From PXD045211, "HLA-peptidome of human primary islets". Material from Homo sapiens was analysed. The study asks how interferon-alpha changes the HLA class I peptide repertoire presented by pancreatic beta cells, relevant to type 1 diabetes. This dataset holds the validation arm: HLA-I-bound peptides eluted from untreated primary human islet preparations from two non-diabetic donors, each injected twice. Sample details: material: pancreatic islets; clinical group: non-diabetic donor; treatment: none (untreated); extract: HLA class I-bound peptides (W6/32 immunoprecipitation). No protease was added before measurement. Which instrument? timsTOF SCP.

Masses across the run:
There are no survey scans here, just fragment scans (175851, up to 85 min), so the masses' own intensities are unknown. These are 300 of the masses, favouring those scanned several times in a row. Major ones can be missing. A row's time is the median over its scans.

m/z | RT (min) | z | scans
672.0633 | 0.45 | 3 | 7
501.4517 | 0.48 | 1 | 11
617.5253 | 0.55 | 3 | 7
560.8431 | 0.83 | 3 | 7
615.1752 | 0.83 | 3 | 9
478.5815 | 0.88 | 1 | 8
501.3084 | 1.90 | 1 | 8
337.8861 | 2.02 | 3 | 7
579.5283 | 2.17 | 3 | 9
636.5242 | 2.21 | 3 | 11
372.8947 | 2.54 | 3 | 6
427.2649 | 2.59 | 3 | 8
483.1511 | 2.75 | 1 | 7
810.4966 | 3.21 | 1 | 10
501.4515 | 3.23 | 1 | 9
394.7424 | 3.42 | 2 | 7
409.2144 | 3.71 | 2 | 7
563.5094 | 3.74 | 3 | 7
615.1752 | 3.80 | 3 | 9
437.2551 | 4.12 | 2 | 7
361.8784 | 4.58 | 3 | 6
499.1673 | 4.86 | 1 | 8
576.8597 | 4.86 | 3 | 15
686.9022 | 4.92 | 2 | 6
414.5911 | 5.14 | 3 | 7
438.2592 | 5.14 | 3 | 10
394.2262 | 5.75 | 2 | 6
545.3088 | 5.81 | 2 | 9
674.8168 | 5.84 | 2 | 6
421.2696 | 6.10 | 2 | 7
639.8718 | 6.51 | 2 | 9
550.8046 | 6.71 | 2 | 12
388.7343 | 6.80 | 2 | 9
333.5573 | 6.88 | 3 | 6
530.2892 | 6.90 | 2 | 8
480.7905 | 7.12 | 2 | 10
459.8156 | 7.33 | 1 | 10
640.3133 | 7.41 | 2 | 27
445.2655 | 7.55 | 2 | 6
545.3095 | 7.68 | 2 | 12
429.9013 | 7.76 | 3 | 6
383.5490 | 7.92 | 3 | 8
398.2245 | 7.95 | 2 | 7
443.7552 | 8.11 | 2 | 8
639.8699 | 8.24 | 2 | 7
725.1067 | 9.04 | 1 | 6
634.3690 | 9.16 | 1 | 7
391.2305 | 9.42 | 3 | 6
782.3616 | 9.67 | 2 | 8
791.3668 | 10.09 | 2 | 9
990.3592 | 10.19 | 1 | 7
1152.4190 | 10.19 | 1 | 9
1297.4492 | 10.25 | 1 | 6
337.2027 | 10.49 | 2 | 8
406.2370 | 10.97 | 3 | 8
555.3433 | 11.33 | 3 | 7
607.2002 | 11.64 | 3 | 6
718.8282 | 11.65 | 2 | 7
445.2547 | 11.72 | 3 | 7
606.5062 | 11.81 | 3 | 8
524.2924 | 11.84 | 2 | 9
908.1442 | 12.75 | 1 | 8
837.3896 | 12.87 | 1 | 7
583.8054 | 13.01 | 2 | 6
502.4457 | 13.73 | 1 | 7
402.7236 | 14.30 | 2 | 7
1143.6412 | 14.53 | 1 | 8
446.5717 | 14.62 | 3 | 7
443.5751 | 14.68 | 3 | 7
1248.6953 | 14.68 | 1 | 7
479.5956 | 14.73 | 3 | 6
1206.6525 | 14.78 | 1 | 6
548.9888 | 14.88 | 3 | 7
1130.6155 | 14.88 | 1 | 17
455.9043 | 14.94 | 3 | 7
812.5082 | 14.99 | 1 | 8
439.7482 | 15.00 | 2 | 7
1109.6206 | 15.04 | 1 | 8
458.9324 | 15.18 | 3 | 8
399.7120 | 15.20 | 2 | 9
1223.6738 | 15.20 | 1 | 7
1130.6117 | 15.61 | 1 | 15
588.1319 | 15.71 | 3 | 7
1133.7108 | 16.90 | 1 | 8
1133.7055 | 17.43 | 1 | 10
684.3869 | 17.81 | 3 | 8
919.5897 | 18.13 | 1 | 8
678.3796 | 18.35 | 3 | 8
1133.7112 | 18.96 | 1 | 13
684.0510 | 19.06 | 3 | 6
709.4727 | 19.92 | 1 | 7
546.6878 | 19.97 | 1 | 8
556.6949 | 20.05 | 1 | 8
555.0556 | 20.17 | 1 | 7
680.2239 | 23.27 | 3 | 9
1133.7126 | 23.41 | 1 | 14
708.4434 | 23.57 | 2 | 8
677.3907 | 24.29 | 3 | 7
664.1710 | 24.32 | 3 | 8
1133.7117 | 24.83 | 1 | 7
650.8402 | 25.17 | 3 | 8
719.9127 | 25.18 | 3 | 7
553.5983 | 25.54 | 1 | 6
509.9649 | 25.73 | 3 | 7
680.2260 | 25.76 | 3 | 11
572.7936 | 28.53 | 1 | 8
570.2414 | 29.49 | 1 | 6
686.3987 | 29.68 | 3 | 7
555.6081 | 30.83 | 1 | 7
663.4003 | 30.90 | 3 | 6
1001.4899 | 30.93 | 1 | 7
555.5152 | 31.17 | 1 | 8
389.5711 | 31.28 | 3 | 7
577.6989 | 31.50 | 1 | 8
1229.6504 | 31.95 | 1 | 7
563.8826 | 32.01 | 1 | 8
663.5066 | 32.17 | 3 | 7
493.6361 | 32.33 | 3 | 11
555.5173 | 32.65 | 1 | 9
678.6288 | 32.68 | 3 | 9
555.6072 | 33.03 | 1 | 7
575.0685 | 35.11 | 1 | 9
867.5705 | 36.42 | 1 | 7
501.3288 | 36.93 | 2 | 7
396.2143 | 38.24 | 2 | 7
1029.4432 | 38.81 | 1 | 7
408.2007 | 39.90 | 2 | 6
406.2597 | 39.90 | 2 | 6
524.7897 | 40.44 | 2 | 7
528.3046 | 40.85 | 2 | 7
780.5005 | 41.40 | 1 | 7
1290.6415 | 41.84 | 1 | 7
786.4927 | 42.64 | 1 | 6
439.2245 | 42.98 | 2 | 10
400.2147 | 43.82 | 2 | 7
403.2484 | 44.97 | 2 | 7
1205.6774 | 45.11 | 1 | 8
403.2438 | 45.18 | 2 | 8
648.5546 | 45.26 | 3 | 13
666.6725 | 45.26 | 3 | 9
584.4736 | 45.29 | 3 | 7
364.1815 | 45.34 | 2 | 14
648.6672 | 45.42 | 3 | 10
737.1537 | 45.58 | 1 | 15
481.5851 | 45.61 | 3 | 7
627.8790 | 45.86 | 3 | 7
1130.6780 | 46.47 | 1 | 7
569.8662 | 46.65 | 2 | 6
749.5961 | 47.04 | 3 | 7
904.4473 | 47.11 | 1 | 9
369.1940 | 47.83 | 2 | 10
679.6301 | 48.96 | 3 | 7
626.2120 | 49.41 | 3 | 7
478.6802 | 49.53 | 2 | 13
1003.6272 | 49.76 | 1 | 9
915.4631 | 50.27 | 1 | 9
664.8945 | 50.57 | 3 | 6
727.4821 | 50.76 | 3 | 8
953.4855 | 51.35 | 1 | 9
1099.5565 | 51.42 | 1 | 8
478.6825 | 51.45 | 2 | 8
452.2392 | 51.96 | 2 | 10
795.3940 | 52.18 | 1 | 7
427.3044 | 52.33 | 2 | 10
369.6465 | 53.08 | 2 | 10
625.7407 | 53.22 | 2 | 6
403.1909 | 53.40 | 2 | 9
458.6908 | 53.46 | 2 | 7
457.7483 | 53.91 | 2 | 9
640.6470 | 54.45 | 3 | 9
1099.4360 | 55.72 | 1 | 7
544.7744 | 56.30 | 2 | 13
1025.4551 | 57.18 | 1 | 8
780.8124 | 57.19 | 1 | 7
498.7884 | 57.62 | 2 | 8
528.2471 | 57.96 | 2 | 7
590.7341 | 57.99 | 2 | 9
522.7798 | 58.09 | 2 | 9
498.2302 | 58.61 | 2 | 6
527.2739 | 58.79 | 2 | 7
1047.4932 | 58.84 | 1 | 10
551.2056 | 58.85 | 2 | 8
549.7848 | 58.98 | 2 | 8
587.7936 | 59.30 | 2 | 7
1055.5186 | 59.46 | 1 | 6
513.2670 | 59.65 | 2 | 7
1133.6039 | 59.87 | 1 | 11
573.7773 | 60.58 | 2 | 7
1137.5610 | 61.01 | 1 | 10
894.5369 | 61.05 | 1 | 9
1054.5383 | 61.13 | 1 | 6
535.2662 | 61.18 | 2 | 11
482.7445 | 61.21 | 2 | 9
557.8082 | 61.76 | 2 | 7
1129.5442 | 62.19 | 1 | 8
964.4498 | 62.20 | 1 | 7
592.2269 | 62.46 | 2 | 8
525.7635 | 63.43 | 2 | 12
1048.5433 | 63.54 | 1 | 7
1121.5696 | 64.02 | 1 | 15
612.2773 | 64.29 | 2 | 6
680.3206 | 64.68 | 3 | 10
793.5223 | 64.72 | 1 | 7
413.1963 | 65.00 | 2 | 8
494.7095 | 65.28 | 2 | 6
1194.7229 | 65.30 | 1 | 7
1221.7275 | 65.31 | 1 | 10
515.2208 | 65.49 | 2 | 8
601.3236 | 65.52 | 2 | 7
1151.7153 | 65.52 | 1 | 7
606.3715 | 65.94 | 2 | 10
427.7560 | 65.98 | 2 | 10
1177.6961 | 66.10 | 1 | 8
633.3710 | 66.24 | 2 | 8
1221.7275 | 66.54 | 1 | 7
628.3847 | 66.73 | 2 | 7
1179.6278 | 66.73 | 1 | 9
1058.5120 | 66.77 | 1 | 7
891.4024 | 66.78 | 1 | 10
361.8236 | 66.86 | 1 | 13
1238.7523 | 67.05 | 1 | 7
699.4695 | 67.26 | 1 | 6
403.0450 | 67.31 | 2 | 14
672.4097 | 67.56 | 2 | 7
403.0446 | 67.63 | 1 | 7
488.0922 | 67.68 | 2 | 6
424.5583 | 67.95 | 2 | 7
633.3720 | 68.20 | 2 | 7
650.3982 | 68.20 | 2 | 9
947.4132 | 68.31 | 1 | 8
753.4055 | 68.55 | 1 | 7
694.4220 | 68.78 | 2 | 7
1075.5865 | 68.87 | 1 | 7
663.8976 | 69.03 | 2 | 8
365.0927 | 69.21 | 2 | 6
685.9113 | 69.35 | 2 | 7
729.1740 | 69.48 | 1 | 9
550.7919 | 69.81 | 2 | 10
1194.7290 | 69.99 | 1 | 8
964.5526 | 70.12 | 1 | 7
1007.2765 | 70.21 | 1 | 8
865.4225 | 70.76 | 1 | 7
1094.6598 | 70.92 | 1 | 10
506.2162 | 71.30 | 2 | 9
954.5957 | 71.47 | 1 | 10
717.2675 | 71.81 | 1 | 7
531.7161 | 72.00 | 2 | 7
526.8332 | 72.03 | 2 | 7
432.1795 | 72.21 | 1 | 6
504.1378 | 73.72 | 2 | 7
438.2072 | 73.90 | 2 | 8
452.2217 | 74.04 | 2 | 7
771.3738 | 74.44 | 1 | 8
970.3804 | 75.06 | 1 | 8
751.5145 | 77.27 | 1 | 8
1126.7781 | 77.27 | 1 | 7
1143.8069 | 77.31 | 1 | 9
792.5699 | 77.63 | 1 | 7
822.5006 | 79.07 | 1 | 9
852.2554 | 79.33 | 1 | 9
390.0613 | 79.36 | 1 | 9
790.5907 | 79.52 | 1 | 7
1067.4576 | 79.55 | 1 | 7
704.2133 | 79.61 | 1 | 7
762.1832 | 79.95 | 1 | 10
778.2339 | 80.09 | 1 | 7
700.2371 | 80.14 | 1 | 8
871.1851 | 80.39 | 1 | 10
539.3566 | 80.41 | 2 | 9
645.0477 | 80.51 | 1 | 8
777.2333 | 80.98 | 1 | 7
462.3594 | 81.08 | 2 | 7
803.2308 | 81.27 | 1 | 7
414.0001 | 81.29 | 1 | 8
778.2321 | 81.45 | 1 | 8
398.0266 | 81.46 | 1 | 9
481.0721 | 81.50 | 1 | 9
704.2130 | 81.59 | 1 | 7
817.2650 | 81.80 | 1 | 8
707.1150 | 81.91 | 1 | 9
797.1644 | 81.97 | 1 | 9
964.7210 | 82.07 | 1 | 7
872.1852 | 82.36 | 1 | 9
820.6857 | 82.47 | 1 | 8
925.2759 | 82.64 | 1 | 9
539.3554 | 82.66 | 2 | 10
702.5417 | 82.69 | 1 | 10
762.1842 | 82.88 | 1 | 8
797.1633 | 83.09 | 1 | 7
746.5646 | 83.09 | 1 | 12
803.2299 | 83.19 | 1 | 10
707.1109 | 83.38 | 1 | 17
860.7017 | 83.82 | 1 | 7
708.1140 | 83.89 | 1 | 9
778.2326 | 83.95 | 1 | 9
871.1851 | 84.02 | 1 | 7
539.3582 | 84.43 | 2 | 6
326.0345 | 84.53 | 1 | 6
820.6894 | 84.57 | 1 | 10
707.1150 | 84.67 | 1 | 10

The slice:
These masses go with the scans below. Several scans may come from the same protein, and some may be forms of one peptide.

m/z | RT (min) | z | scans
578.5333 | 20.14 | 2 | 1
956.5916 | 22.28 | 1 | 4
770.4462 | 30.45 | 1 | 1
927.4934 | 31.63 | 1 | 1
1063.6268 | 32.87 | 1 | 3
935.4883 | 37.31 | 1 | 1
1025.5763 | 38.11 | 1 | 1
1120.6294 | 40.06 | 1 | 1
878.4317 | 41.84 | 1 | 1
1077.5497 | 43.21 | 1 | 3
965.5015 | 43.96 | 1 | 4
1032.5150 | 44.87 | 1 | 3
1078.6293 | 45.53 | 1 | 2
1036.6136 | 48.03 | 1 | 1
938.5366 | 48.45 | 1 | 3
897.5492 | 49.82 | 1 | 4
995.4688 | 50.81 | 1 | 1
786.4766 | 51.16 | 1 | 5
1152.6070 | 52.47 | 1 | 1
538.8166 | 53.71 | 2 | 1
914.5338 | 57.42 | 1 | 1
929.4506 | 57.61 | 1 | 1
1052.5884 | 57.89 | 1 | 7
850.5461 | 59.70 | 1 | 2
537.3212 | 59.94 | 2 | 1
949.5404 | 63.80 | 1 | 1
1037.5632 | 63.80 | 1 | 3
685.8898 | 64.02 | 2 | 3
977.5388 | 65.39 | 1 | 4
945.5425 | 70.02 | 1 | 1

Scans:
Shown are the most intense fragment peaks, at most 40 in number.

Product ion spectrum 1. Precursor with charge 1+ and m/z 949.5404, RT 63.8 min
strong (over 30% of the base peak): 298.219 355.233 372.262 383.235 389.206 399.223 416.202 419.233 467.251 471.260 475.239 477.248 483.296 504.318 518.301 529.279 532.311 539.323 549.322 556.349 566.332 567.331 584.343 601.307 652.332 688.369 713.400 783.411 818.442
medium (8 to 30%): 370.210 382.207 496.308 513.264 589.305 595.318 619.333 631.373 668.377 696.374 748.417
Best match: ALLGQTFSL
Certainty: 0.99
Matched peaks:
298.219: b3
355.233: b4
467.251: y4
483.296: b5
556.349: a6
566.332: b6-H2O
584.343: b6
595.318: y5
652.332: y6
713.400: b7-H2O
818.442: b8

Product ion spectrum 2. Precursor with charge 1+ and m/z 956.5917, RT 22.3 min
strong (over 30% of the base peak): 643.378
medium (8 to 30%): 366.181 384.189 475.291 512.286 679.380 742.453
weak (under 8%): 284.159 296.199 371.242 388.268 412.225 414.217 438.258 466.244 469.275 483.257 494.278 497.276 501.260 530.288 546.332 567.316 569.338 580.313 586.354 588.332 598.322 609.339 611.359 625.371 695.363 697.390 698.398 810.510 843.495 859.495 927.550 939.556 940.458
Best match: ITVPASQKL
Certainty: 0.99
Matched peaks:
384.189: internal PASQ
388.268: y3
475.291: y4
512.286: internal PASQK
546.332: y5
569.338: b6
625.371: y6-H2O
643.378: y6
679.380: b7-H2O
697.390: b7
742.453: y7
843.495: y8
939.556: prec-NH3

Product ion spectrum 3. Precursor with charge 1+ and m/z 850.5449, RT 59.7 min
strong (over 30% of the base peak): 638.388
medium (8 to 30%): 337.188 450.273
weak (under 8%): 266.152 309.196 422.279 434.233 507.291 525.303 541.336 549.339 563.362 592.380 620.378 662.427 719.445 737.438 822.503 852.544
Best match: LVPPAALGL
Certainty: 0.99
Matched peaks:
266.152: internal PPA
337.188: internal PPAA
450.273: internal PPAAL
507.291: internal PPAALG
541.336: y6
549.339: b6
638.388: y7
662.427: b7
719.445: b8

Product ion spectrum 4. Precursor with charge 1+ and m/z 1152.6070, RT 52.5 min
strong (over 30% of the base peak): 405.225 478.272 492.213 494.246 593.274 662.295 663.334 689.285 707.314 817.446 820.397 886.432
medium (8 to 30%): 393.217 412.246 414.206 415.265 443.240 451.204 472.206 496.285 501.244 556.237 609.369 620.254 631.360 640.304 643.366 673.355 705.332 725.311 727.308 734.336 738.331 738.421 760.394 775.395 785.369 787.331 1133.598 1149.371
Best match: ATYWANLWK
Certainty: 0.99
Matched peaks:
451.204: internal TYW
593.274: b5
631.360: y5
707.314: b6
817.446: y6
820.397: b7

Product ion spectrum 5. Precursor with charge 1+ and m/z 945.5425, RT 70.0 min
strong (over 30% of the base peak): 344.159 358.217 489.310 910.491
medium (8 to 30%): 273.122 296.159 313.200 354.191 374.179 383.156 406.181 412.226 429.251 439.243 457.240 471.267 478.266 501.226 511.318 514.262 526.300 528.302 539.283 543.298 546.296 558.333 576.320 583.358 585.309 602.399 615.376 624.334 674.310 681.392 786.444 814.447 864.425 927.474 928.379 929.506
Best match: GSQALPLFI
Certainty: 0.90
Matched peaks:
273.122: b3
344.159: b4
358.217: internal PLF
429.251: a5
439.243: b5-H2O
457.240: b5
489.310: y4
602.399: y5
814.447: b8

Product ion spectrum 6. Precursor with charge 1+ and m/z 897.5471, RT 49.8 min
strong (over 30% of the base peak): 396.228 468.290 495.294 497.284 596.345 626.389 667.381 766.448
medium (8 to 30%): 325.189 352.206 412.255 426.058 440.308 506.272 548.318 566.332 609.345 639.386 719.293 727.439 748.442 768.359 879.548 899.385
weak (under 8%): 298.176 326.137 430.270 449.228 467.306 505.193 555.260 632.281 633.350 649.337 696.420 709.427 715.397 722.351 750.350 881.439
Best match: AVTPVQAVI
Certainty: 0.99
Matched peaks:
298.176: internal VTP
325.189: internal PVQ
396.228: internal PVQA
412.255: y4-H2O
430.270: y4
468.290: b5
495.294: internal PVQAV
596.345: b6
626.389: y6
639.386: a7
667.381: b7
709.427: y7-H2O
727.439: y7
748.442: b8-H2O
766.448: b8
879.548: prec-H2O

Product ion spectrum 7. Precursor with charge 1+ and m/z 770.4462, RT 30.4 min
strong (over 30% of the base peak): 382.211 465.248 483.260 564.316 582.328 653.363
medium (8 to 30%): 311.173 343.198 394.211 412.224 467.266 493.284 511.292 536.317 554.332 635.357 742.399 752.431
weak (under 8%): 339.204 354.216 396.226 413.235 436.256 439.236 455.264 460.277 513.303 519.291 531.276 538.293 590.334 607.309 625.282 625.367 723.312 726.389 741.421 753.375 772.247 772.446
Best match: APAAATVAV
Certainty: 0.80
Could also be: PAAATVAVA, probability 0.15
Matched peaks under the best match:
311.173: b4
343.198: internal AATV
354.216: a5
382.211: b5
412.224: internal PAAAT
455.264: a6
460.277: y5
465.248: b6-H2O
483.260: b6
511.292: internal PAAATV
513.303: y6-H2O
554.332: a7
564.316: b7-H2O
582.328: b7
625.367: a8
635.357: b8-H2O
653.363: b8
752.431: prec-H2O

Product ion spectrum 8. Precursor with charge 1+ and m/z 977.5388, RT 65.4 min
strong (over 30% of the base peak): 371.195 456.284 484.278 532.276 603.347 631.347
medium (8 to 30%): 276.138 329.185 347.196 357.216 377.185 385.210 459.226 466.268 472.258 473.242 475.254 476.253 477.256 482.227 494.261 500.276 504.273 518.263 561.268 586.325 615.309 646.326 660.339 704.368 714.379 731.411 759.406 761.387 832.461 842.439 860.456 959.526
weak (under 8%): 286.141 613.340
Best match: GVVDIFQTV
Certainty: 0.90
Could also be: ELQLFQTV, probability 0.10
Matched peaks under the best match:
276.138: internal FQ
329.185: y3-H2O
347.196: y3
371.195: b4
377.185: internal FQT
456.284: a5
466.268: b5-H2O
475.254: internal VDIF
476.253: y4-H2O
484.278: b5
494.261: y4
603.347: a6
613.340: b6-H2O
631.347: b6
704.368: y6-H2O
731.411: a7
759.406: b7
832.461: a8
842.439: b8-H2O
860.456: b8
959.526: prec-H2O

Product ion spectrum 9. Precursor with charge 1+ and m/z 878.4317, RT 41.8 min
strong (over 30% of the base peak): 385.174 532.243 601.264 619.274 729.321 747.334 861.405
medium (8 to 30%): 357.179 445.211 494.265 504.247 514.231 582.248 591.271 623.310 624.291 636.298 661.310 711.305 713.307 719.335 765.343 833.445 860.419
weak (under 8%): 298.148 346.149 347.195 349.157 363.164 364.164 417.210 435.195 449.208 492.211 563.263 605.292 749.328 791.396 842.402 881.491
Best match: SPAEFSQL
Certainty: 0.99
Matched peaks:
347.195: y3
357.179: a4
363.164: internal FSQ
385.174: b4
435.195: internal AEFS
445.211: internal PAEF
492.211: internal EFSQ
494.265: y4
504.247: a5
514.231: b5-H2O
532.243: b5
601.264: b6-H2O
605.292: y5-H2O
619.274: b6
623.310: y5
719.335: a7
729.321: b7-H2O
747.334: b7
791.396: y7
860.419: prec-H2O
861.405: prec-NH3

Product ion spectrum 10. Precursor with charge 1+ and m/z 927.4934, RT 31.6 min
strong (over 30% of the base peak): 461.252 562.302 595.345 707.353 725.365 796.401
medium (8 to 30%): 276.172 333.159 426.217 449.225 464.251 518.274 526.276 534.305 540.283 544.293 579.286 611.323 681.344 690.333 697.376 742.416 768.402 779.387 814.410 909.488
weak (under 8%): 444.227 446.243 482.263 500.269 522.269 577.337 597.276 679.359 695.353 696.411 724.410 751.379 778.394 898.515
Best match: GQFKTYAI
Certainty: 0.99
Matched peaks:
276.172: internal FK
333.159: b3
444.227: b4-NH3
461.252: b4
464.251: internal KTYA
534.305: a5
540.283: internal FKTY
544.293: b5-H2O
562.302: b5
577.337: y5-H2O
595.345: y5
697.376: a6
707.353: b6-H2O
724.410: y6-H2O
725.365: b6
742.416: y6
768.402: a7
778.394: b7-H2O
796.401: b7
909.488: prec-H2O

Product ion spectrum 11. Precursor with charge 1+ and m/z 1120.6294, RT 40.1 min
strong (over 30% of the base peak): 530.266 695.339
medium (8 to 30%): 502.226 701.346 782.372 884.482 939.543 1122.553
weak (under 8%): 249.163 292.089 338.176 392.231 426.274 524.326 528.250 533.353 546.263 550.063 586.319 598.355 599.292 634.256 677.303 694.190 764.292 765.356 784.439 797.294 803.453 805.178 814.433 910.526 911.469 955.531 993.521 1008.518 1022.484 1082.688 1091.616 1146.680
Best match: LPKSPPYTAF
Certainty: 0.90
Matched peaks:
338.176: y3
426.274: b4
530.266: internal PPYTA
695.339: y6
782.372: y7
884.482: b8
955.531: b9

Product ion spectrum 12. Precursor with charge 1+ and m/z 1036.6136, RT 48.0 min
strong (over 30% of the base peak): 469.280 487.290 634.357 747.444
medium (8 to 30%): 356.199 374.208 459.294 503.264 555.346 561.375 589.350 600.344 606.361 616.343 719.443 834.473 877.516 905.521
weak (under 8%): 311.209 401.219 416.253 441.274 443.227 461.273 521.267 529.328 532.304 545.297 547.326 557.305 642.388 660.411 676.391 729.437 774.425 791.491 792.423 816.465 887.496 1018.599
Best match: SASKIFISAL
Certainty: 0.99
Matched peaks:
374.208: b4
459.294: a5
461.273: internal IFIS
469.280: b5-H2O
487.290: b5
532.304: y5-H2O
606.361: a6
616.343: b6-H2O
634.357: b6
719.443: a7
729.437: b7-H2O
747.444: b7
791.491: y7
816.465: b8-H2O
834.473: b8
877.516: a9
887.496: b9-H2O
905.521: b9
1018.599: prec-H2O

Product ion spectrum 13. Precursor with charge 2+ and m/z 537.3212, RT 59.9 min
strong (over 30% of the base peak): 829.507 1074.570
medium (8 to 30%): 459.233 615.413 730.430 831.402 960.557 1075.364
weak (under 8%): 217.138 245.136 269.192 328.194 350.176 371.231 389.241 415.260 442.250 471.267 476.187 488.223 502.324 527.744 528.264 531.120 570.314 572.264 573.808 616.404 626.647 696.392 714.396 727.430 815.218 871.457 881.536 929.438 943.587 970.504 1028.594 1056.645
Best match: IMVDIIEKL
Certainty: 0.99
Matched peaks:
217.138: a2
245.136: b2
328.194: internal VDI
371.231: y3-H2O
389.241: y3
415.260: y7++
459.233: b4
502.324: y4
615.413: y5
730.430: y6
829.507: y7
960.557: y8

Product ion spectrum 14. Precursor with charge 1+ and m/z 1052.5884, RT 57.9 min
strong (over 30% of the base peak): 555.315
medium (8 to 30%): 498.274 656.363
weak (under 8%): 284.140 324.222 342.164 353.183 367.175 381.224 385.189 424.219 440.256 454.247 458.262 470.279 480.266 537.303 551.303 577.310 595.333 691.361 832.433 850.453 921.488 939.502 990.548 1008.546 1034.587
Best match: IPWTPPGTAL
Certainty: 0.99
Matched peaks:
284.140: internal PW
353.183: internal TPPG
367.175: internal PWT-H2O
385.189: internal PWT
424.219: internal PPGTA
440.256: y5-H2O
458.262: y5
470.279: a4
498.274: b4
537.303: y6-H2O
555.315: y6
577.310: b5-H2O
595.333: b5
656.363: y7
832.433: b8-H2O
850.453: b8
921.488: b9
939.502: y9
1034.587: prec-H2O

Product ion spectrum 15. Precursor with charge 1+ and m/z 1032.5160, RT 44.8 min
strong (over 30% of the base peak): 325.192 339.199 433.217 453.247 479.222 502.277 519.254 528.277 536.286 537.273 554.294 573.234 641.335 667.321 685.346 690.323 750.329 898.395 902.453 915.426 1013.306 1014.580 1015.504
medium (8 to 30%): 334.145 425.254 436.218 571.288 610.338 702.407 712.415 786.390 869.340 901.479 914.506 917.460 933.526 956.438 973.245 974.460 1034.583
Best match: NPIQTMTEV
Certainty: 0.99
Matched peaks:
325.192: b3
334.145: internal TMT
425.254: a4
436.218: b4-NH3
453.247: b4
479.222: y4
536.286: b5-H2O
537.273: b5-NH3
554.294: b5
571.288: internal PIQTM
667.321: b6-H2O
685.346: b6
690.323: y6-H2O
786.390: b7
898.395: b8-NH3
915.426: b8
1015.504: prec-NH3

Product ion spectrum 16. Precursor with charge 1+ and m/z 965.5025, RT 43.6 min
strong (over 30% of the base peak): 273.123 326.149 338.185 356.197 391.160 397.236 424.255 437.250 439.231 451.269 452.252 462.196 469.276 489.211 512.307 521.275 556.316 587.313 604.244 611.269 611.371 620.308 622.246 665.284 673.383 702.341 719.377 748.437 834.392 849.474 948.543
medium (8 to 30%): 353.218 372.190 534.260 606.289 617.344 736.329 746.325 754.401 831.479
Best match: NGAIISYDL
Certainty: 0.45
Could also be: VLAANSYDL, probability 0.40
Matched peaks under the best match:
338.185: b4-H2O
356.197: b4
451.269: b5-H2O
452.252: b5-NH3
469.276: b5
556.316: b6
702.341: b7-NH3
719.377: b7
834.392: b8

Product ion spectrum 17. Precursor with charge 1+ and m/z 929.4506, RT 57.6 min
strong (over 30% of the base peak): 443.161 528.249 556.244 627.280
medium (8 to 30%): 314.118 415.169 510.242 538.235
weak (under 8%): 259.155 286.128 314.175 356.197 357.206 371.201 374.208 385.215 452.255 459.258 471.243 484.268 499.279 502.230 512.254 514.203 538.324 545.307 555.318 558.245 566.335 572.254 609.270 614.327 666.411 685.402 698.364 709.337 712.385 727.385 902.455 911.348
Best match: [Gln->pyro-Glu]-QMAEIAVNA
Certainty: 0.99
Matched peaks:
286.128: a3
314.118: b3
314.175: internal AEI
356.197: y4-H2O
374.208: y4
385.215: internal AEIA
415.169: a4
443.161: b4
528.249: a5
538.235: b5-H2O
556.244: b5
609.270: b6-H2O
627.280: b6
709.337: b7-NH3

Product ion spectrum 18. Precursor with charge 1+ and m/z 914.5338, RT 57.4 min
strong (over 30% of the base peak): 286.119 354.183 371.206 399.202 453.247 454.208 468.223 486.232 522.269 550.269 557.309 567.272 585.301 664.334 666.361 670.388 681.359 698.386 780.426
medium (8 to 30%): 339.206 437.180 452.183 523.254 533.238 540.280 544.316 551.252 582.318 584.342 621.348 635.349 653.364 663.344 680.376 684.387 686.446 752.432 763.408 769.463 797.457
Best match: NNGISVLVV
Certainty: 0.99
Matched peaks:
286.119: b3
371.206: a4
399.202: b4
468.223: b5-H2O
486.232: b5
557.309: a6
585.301: b6
670.388: a7
680.376: b7-H2O
681.359: b7-NH3
686.446: y7
698.386: b7
769.463: a8
780.426: b8-NH3
797.457: b8

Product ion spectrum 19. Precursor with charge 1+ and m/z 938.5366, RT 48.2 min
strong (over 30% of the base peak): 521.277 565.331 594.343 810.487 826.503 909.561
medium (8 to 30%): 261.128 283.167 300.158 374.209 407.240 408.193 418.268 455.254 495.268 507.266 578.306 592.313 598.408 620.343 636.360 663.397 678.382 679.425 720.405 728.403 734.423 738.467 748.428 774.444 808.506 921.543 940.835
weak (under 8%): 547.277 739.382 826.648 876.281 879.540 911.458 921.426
Best match: LPYFVATK
Certainty: 0.99
Matched peaks:
374.209: b3
408.193: internal PYF
418.268: y4
507.266: internal PYFV
521.277: b4
565.331: y5
578.306: internal PYFVA
620.343: b5
728.403: y6

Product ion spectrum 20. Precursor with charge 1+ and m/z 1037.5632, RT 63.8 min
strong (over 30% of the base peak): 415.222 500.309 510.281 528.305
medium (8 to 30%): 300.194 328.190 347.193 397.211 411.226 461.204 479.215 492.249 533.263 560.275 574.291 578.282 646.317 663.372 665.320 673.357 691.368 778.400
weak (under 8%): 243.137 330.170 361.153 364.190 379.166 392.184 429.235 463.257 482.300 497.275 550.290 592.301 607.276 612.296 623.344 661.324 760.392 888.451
Best match: SLVDIYSQL
Certainty: 0.98
Matched peaks:
300.194: b3
328.190: internal LVD
347.193: y3
361.153: internal YSQ-H2O
364.190: internal IYS
379.166: internal YSQ
392.184: internal DIY
397.211: b4-H2O
415.222: b4
479.215: internal DIYS
492.249: y4-H2O
500.309: a5
528.305: b5
623.344: y5
663.372: a6
673.357: b6-H2O
691.368: b6
760.392: b7-H2O
778.400: b7
888.451: b8-H2O

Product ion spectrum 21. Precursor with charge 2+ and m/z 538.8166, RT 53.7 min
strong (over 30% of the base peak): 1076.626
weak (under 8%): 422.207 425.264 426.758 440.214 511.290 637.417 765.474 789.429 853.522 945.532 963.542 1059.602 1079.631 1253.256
Best match: [Gln->pyro-Glu]-QLSQVLHRL
Certainty: 0.90
Matched peaks:
422.207: b4-H2O
425.264: y3
426.758: y7++
440.214: b4
637.417: y5
765.474: y6
789.429: b7
945.532: b8
1076.626: prec

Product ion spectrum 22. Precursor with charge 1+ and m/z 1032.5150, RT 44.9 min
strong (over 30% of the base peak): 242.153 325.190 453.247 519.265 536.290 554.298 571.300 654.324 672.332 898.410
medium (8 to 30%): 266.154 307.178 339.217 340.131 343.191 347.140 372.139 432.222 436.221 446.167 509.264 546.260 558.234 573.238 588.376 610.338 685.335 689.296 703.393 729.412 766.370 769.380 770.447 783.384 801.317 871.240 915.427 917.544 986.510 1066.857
Same precursor as scan 15 and at about the same time. The peaks in common include that scan's b3, b4, b5, b6 and b8.
Best match: NPIQTMTEV
Certainty: 0.98
Matched peaks:
242.153: internal IQ
325.190: b3
436.221: b4-NH3
453.247: b4
536.290: b5-H2O
554.298: b5
571.300: internal PIQTM
672.332: internal PIQTMT
685.335: b6
915.427: b8

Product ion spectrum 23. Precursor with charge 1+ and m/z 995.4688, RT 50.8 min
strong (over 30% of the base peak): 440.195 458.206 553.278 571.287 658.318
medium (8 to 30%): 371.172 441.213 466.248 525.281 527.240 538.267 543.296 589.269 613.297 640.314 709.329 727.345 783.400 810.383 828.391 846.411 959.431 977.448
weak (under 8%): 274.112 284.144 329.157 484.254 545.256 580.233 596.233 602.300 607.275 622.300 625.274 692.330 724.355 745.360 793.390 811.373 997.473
Best match: SPWSISSTM
Certainty: 0.99
Matched peaks:
284.144: internal PW
371.172: b3
440.195: b4-H2O
458.206: b4
484.254: internal PWSI
538.267: y5
543.296: a5
553.278: b5-H2O
571.287: b5
607.275: y6-H2O
625.274: y6
640.314: b6-H2O
658.318: b6
727.345: b7-H2O
745.360: b7
793.390: y7-H2O
811.373: y7
828.391: b8-H2O
846.411: b8
977.448: prec-H2O

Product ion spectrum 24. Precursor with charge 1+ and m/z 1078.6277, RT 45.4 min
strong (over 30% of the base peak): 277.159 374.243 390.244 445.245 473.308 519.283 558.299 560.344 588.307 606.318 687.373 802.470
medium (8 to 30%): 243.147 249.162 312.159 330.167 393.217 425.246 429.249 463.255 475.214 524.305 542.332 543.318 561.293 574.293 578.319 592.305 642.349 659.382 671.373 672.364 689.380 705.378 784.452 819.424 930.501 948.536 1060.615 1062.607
Best match: YLLESVNKL
Certainty: 0.99
Matched peaks:
243.147: internal NK
249.162: a2
277.159: b2
312.159: internal LES-H2O
330.167: internal LES
374.243: y3
390.244: b3
429.249: internal SVNK
473.308: y4
519.283: b4
542.332: y5-H2O
543.318: y5-NH3
560.344: y5
578.319: a5
588.307: b5-H2O
606.318: b5
671.373: y6-H2O
672.364: y6-NH3
687.373: b6-H2O
689.380: y6
705.378: b6
784.452: y7-H2O
802.470: y7
819.424: b7
930.501: b8-NH3
1060.615: prec-H2O

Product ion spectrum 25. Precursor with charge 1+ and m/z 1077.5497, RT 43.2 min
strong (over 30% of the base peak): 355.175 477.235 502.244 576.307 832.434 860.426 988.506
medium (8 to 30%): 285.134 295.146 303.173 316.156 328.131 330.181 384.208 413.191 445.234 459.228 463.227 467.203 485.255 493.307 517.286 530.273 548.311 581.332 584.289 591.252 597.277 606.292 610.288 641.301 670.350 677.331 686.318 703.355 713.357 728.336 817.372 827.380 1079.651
Best match: FLSEVFHQA
Certainty: 0.99
Matched peaks:
285.134: internal FH
316.156: internal SEV
355.175: y3
384.208: internal VFH
413.191: internal FHQ
459.228: b4-H2O
463.227: internal SEVF
477.235: b4
502.244: y4
548.311: a5
576.307: b5
584.289: y5-NH3
817.372: y7
832.434: a7
860.426: b7
988.506: b8

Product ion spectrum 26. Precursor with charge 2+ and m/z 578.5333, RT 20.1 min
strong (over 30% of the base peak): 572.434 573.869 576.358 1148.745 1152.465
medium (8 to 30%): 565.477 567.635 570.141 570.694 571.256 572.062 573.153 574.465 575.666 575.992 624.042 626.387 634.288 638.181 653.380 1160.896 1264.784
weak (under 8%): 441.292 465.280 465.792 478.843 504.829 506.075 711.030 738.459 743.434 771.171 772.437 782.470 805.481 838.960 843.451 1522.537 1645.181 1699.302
Best match: none found

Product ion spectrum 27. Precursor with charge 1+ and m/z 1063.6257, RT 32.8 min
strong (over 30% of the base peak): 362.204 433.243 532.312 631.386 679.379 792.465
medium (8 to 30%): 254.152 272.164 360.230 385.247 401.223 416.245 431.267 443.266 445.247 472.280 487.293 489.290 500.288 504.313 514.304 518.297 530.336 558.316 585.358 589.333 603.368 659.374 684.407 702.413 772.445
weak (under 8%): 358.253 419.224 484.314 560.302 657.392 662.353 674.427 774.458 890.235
Best match: ATVIFVASQK
Certainty: 0.99
Matched peaks:
272.164: b3
360.230: internal VIF
362.204: y3
385.247: b4
431.267: internal IFVA
433.243: y4
504.313: a5
514.304: b5-H2O
532.312: b5
631.386: b6
662.353: y6-NH3
674.427: a7
679.379: y6
684.407: b7-H2O
702.413: b7
774.458: y7-H2O
792.465: y7

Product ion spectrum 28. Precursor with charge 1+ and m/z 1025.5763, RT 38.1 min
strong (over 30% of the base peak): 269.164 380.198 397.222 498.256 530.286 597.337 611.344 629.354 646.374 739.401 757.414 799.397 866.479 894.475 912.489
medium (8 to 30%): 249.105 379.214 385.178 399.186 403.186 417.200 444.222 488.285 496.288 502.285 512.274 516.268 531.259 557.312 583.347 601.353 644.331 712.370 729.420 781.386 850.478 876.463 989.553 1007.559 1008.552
Best match: LLSDTVQHL
Certainty: 0.99
Matched peaks:
269.164: y2
379.214: y3-H2O
397.222: y3
403.186: internal SDTV
417.200: internal LSDT
496.288: y4
502.285: a5
512.274: b5-H2O
530.286: b5
597.337: y5
601.353: a6
611.344: b6-H2O
629.354: b6
712.370: y6
729.420: a7
739.401: b7-H2O
757.414: b7
781.386: y7-H2O
799.397: y7
866.479: a8
876.463: b8-H2O
894.475: b8
912.489: y8
1007.559: prec-H2O
1008.552: prec-NH3

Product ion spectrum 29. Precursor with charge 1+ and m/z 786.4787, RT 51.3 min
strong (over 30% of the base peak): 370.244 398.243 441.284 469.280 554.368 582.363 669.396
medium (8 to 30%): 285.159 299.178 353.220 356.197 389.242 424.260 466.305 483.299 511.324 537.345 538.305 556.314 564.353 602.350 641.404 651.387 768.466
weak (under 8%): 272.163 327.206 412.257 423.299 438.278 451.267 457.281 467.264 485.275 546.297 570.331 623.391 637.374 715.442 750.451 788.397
Best match: ALGGVALSV
Certainty: 0.90
Could also be: GNLIALSV, probability 0.10
Matched peaks under the best match:
272.163: internal ALS
285.159: internal GGVA
299.178: b4
327.206: internal LGGV
370.244: a5
389.242: y4
398.243: b5
441.284: a6
451.267: b6-H2O
469.280: b6
554.368: a7
564.353: b7-H2O
582.363: b7
602.350: y7
641.404: a8
651.387: b8-H2O
669.396: b8
715.442: y8
768.466: prec-H2O

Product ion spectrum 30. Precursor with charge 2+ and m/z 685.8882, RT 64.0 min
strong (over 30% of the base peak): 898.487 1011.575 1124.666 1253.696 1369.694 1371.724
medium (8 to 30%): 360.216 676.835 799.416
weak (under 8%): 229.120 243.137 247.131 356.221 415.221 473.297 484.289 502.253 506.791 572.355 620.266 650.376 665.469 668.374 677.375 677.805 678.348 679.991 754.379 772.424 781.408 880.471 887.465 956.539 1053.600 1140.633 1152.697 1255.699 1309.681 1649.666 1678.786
Best match: RVLDPSMVILEV
Certainty: 0.99
Matched peaks:
229.120: y2-H2O
243.137: internal LE
247.131: y2
356.221: internal ILE
360.216: y3
473.297: y4
484.289: b4
572.355: y5
650.376: b6-H2O
668.374: b6
677.375: prec-NH3++
772.424: y7-H2O
781.408: b7-H2O
799.416: b7
880.471: b8-H2O
898.487: b8
1011.575: b9
1124.666: b10
1253.696: b11

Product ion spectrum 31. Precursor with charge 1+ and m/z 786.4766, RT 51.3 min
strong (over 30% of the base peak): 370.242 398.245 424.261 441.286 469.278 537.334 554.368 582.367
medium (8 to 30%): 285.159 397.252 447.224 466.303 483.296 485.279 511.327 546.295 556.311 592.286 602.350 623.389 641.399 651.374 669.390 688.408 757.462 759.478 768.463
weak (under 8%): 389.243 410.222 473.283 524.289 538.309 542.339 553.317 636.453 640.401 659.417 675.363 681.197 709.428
Same precursor as scan 29 and at about the same time. Recurring here: that scan's b5, b6, b7, b8, y4 and y7.
Best match: ALGGVALSV
Certainty: 0.99
Matched peaks:
285.159: internal GGVA
370.242: a5
389.243: y4
398.245: b5
441.286: a6
469.278: b6
554.368: a7
582.367: b7
602.350: y7
641.399: a8
651.374: b8-H2O
669.390: b8
768.463: prec-H2O

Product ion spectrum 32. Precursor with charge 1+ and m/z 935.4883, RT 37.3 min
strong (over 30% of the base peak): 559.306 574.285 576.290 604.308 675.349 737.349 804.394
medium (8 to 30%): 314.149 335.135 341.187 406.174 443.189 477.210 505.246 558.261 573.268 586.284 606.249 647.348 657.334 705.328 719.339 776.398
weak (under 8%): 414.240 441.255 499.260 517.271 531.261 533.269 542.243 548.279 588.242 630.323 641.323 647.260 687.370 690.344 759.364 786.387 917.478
Best match: VVYGGGAAEI
Certainty: 0.98
Matched peaks:
335.135: internal YGGG
499.260: y6-H2O
517.271: y6
533.269: b6
574.285: y7
604.308: b7
647.348: a8
657.334: b8-H2O
675.349: b8
719.339: y8-H2O
737.349: y8
776.398: a9
786.387: b9-H2O
804.394: b9
917.478: prec-H2O

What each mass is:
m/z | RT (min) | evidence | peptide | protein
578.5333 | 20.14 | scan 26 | not assigned | -
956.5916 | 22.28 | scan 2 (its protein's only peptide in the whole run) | ITVPASQKL | BLNK (rests on one peptide)
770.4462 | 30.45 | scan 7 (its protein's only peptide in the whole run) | APAAATVAV (uncertain) | ZFR, if the peptide is right (rests on one peptide)
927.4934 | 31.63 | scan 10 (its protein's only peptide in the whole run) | GQFKTYAI | RPS21 (rests on one peptide)
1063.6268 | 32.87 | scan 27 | ATVIFVASQK | INTS7
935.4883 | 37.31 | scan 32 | VVYGGGAAEI | CCT5
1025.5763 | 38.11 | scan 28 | LLSDTVQHL | STAT6
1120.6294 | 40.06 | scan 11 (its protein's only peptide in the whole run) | LPKSPPYTAF | EIF4B (rests on one peptide)
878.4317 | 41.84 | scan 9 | SPAEFSQL | LMO7
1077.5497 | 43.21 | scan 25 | FLSEVFHQA | SERPINB2
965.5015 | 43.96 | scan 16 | NGAIISYDL (only a guess) | -
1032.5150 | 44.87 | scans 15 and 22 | NPIQTMTEV | CCT5
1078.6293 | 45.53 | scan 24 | YLLESVNKL | SERPINB2
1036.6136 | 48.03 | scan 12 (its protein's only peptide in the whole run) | SASKIFISAL | YIPF5 (rests on one peptide)
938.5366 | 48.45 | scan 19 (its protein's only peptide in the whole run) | LPYFVATK | HSD17B12 (rests on one peptide)
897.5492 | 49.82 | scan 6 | AVTPVQAVI | ANAPC2
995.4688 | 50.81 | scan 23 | SPWSISSTM | SERPINB2
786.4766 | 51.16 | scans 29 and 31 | ALGGVALSV | FKBP8
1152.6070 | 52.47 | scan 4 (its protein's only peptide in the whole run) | ATYWANLWK | CLDN10 (rests on one peptide)
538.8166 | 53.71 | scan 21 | [Gln->pyro-Glu]-QLSQVLHRL | ANAPC2
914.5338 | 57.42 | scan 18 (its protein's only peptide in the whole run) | NNGISVLVV | VWA2 (rests on one peptide)
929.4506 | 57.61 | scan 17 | [Gln->pyro-Glu]-QMAEIAVNA | CCT5
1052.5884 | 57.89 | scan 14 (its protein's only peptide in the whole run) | IPWTPPGTAL | TMEM179B (rests on one peptide)
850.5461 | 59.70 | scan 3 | LVPPAALGL | ANAPC2
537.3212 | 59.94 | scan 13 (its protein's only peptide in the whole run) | IMVDIIEKL | TMEM236 (rests on one peptide)
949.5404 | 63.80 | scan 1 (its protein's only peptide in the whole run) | ALLGQTFSL | SUGP2 (rests on one peptide)
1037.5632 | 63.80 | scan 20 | SLVDIYSQL | STAT6
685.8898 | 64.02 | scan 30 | RVLDPSMVILEV | ANAPC2
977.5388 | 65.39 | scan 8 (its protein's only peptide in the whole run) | GVVDIFQTV | PTPRS (or a close relative) (rests on one peptide)
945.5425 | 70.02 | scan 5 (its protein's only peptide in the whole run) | GSQALPLFI | CASP9 (rests on one peptide)

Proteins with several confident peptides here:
- Scans 3, 6, 21 and 30: 4 peptides of Anaphase-promoting complex subunit 2 (ANAPC2, Q9UJX6). These scans cover residues 31-39, 242-250, 408-419 and 658-666 of its 822 residues.
- Scans 15, 17, 22 and 32: 3 peptides of T-complex protein 1 subunit epsilon (CCT5, P48643). These scans cover residues 184-192, 418-427 and 469-477 of its 541 residues.
- Scans 20 and 28: 2 peptides of Signal transducer and activator of transcription 6 (STAT6, P42226). These scans cover residues 56-64 and 230-238 of its 847 residues.
- Scans 23, 24 and 25: 3 peptides of Plasminogen activator inhibitor 2 (SERPINB2, P05120). These scans cover residues 31-39, 121-129 and 350-358 of its 415 residues.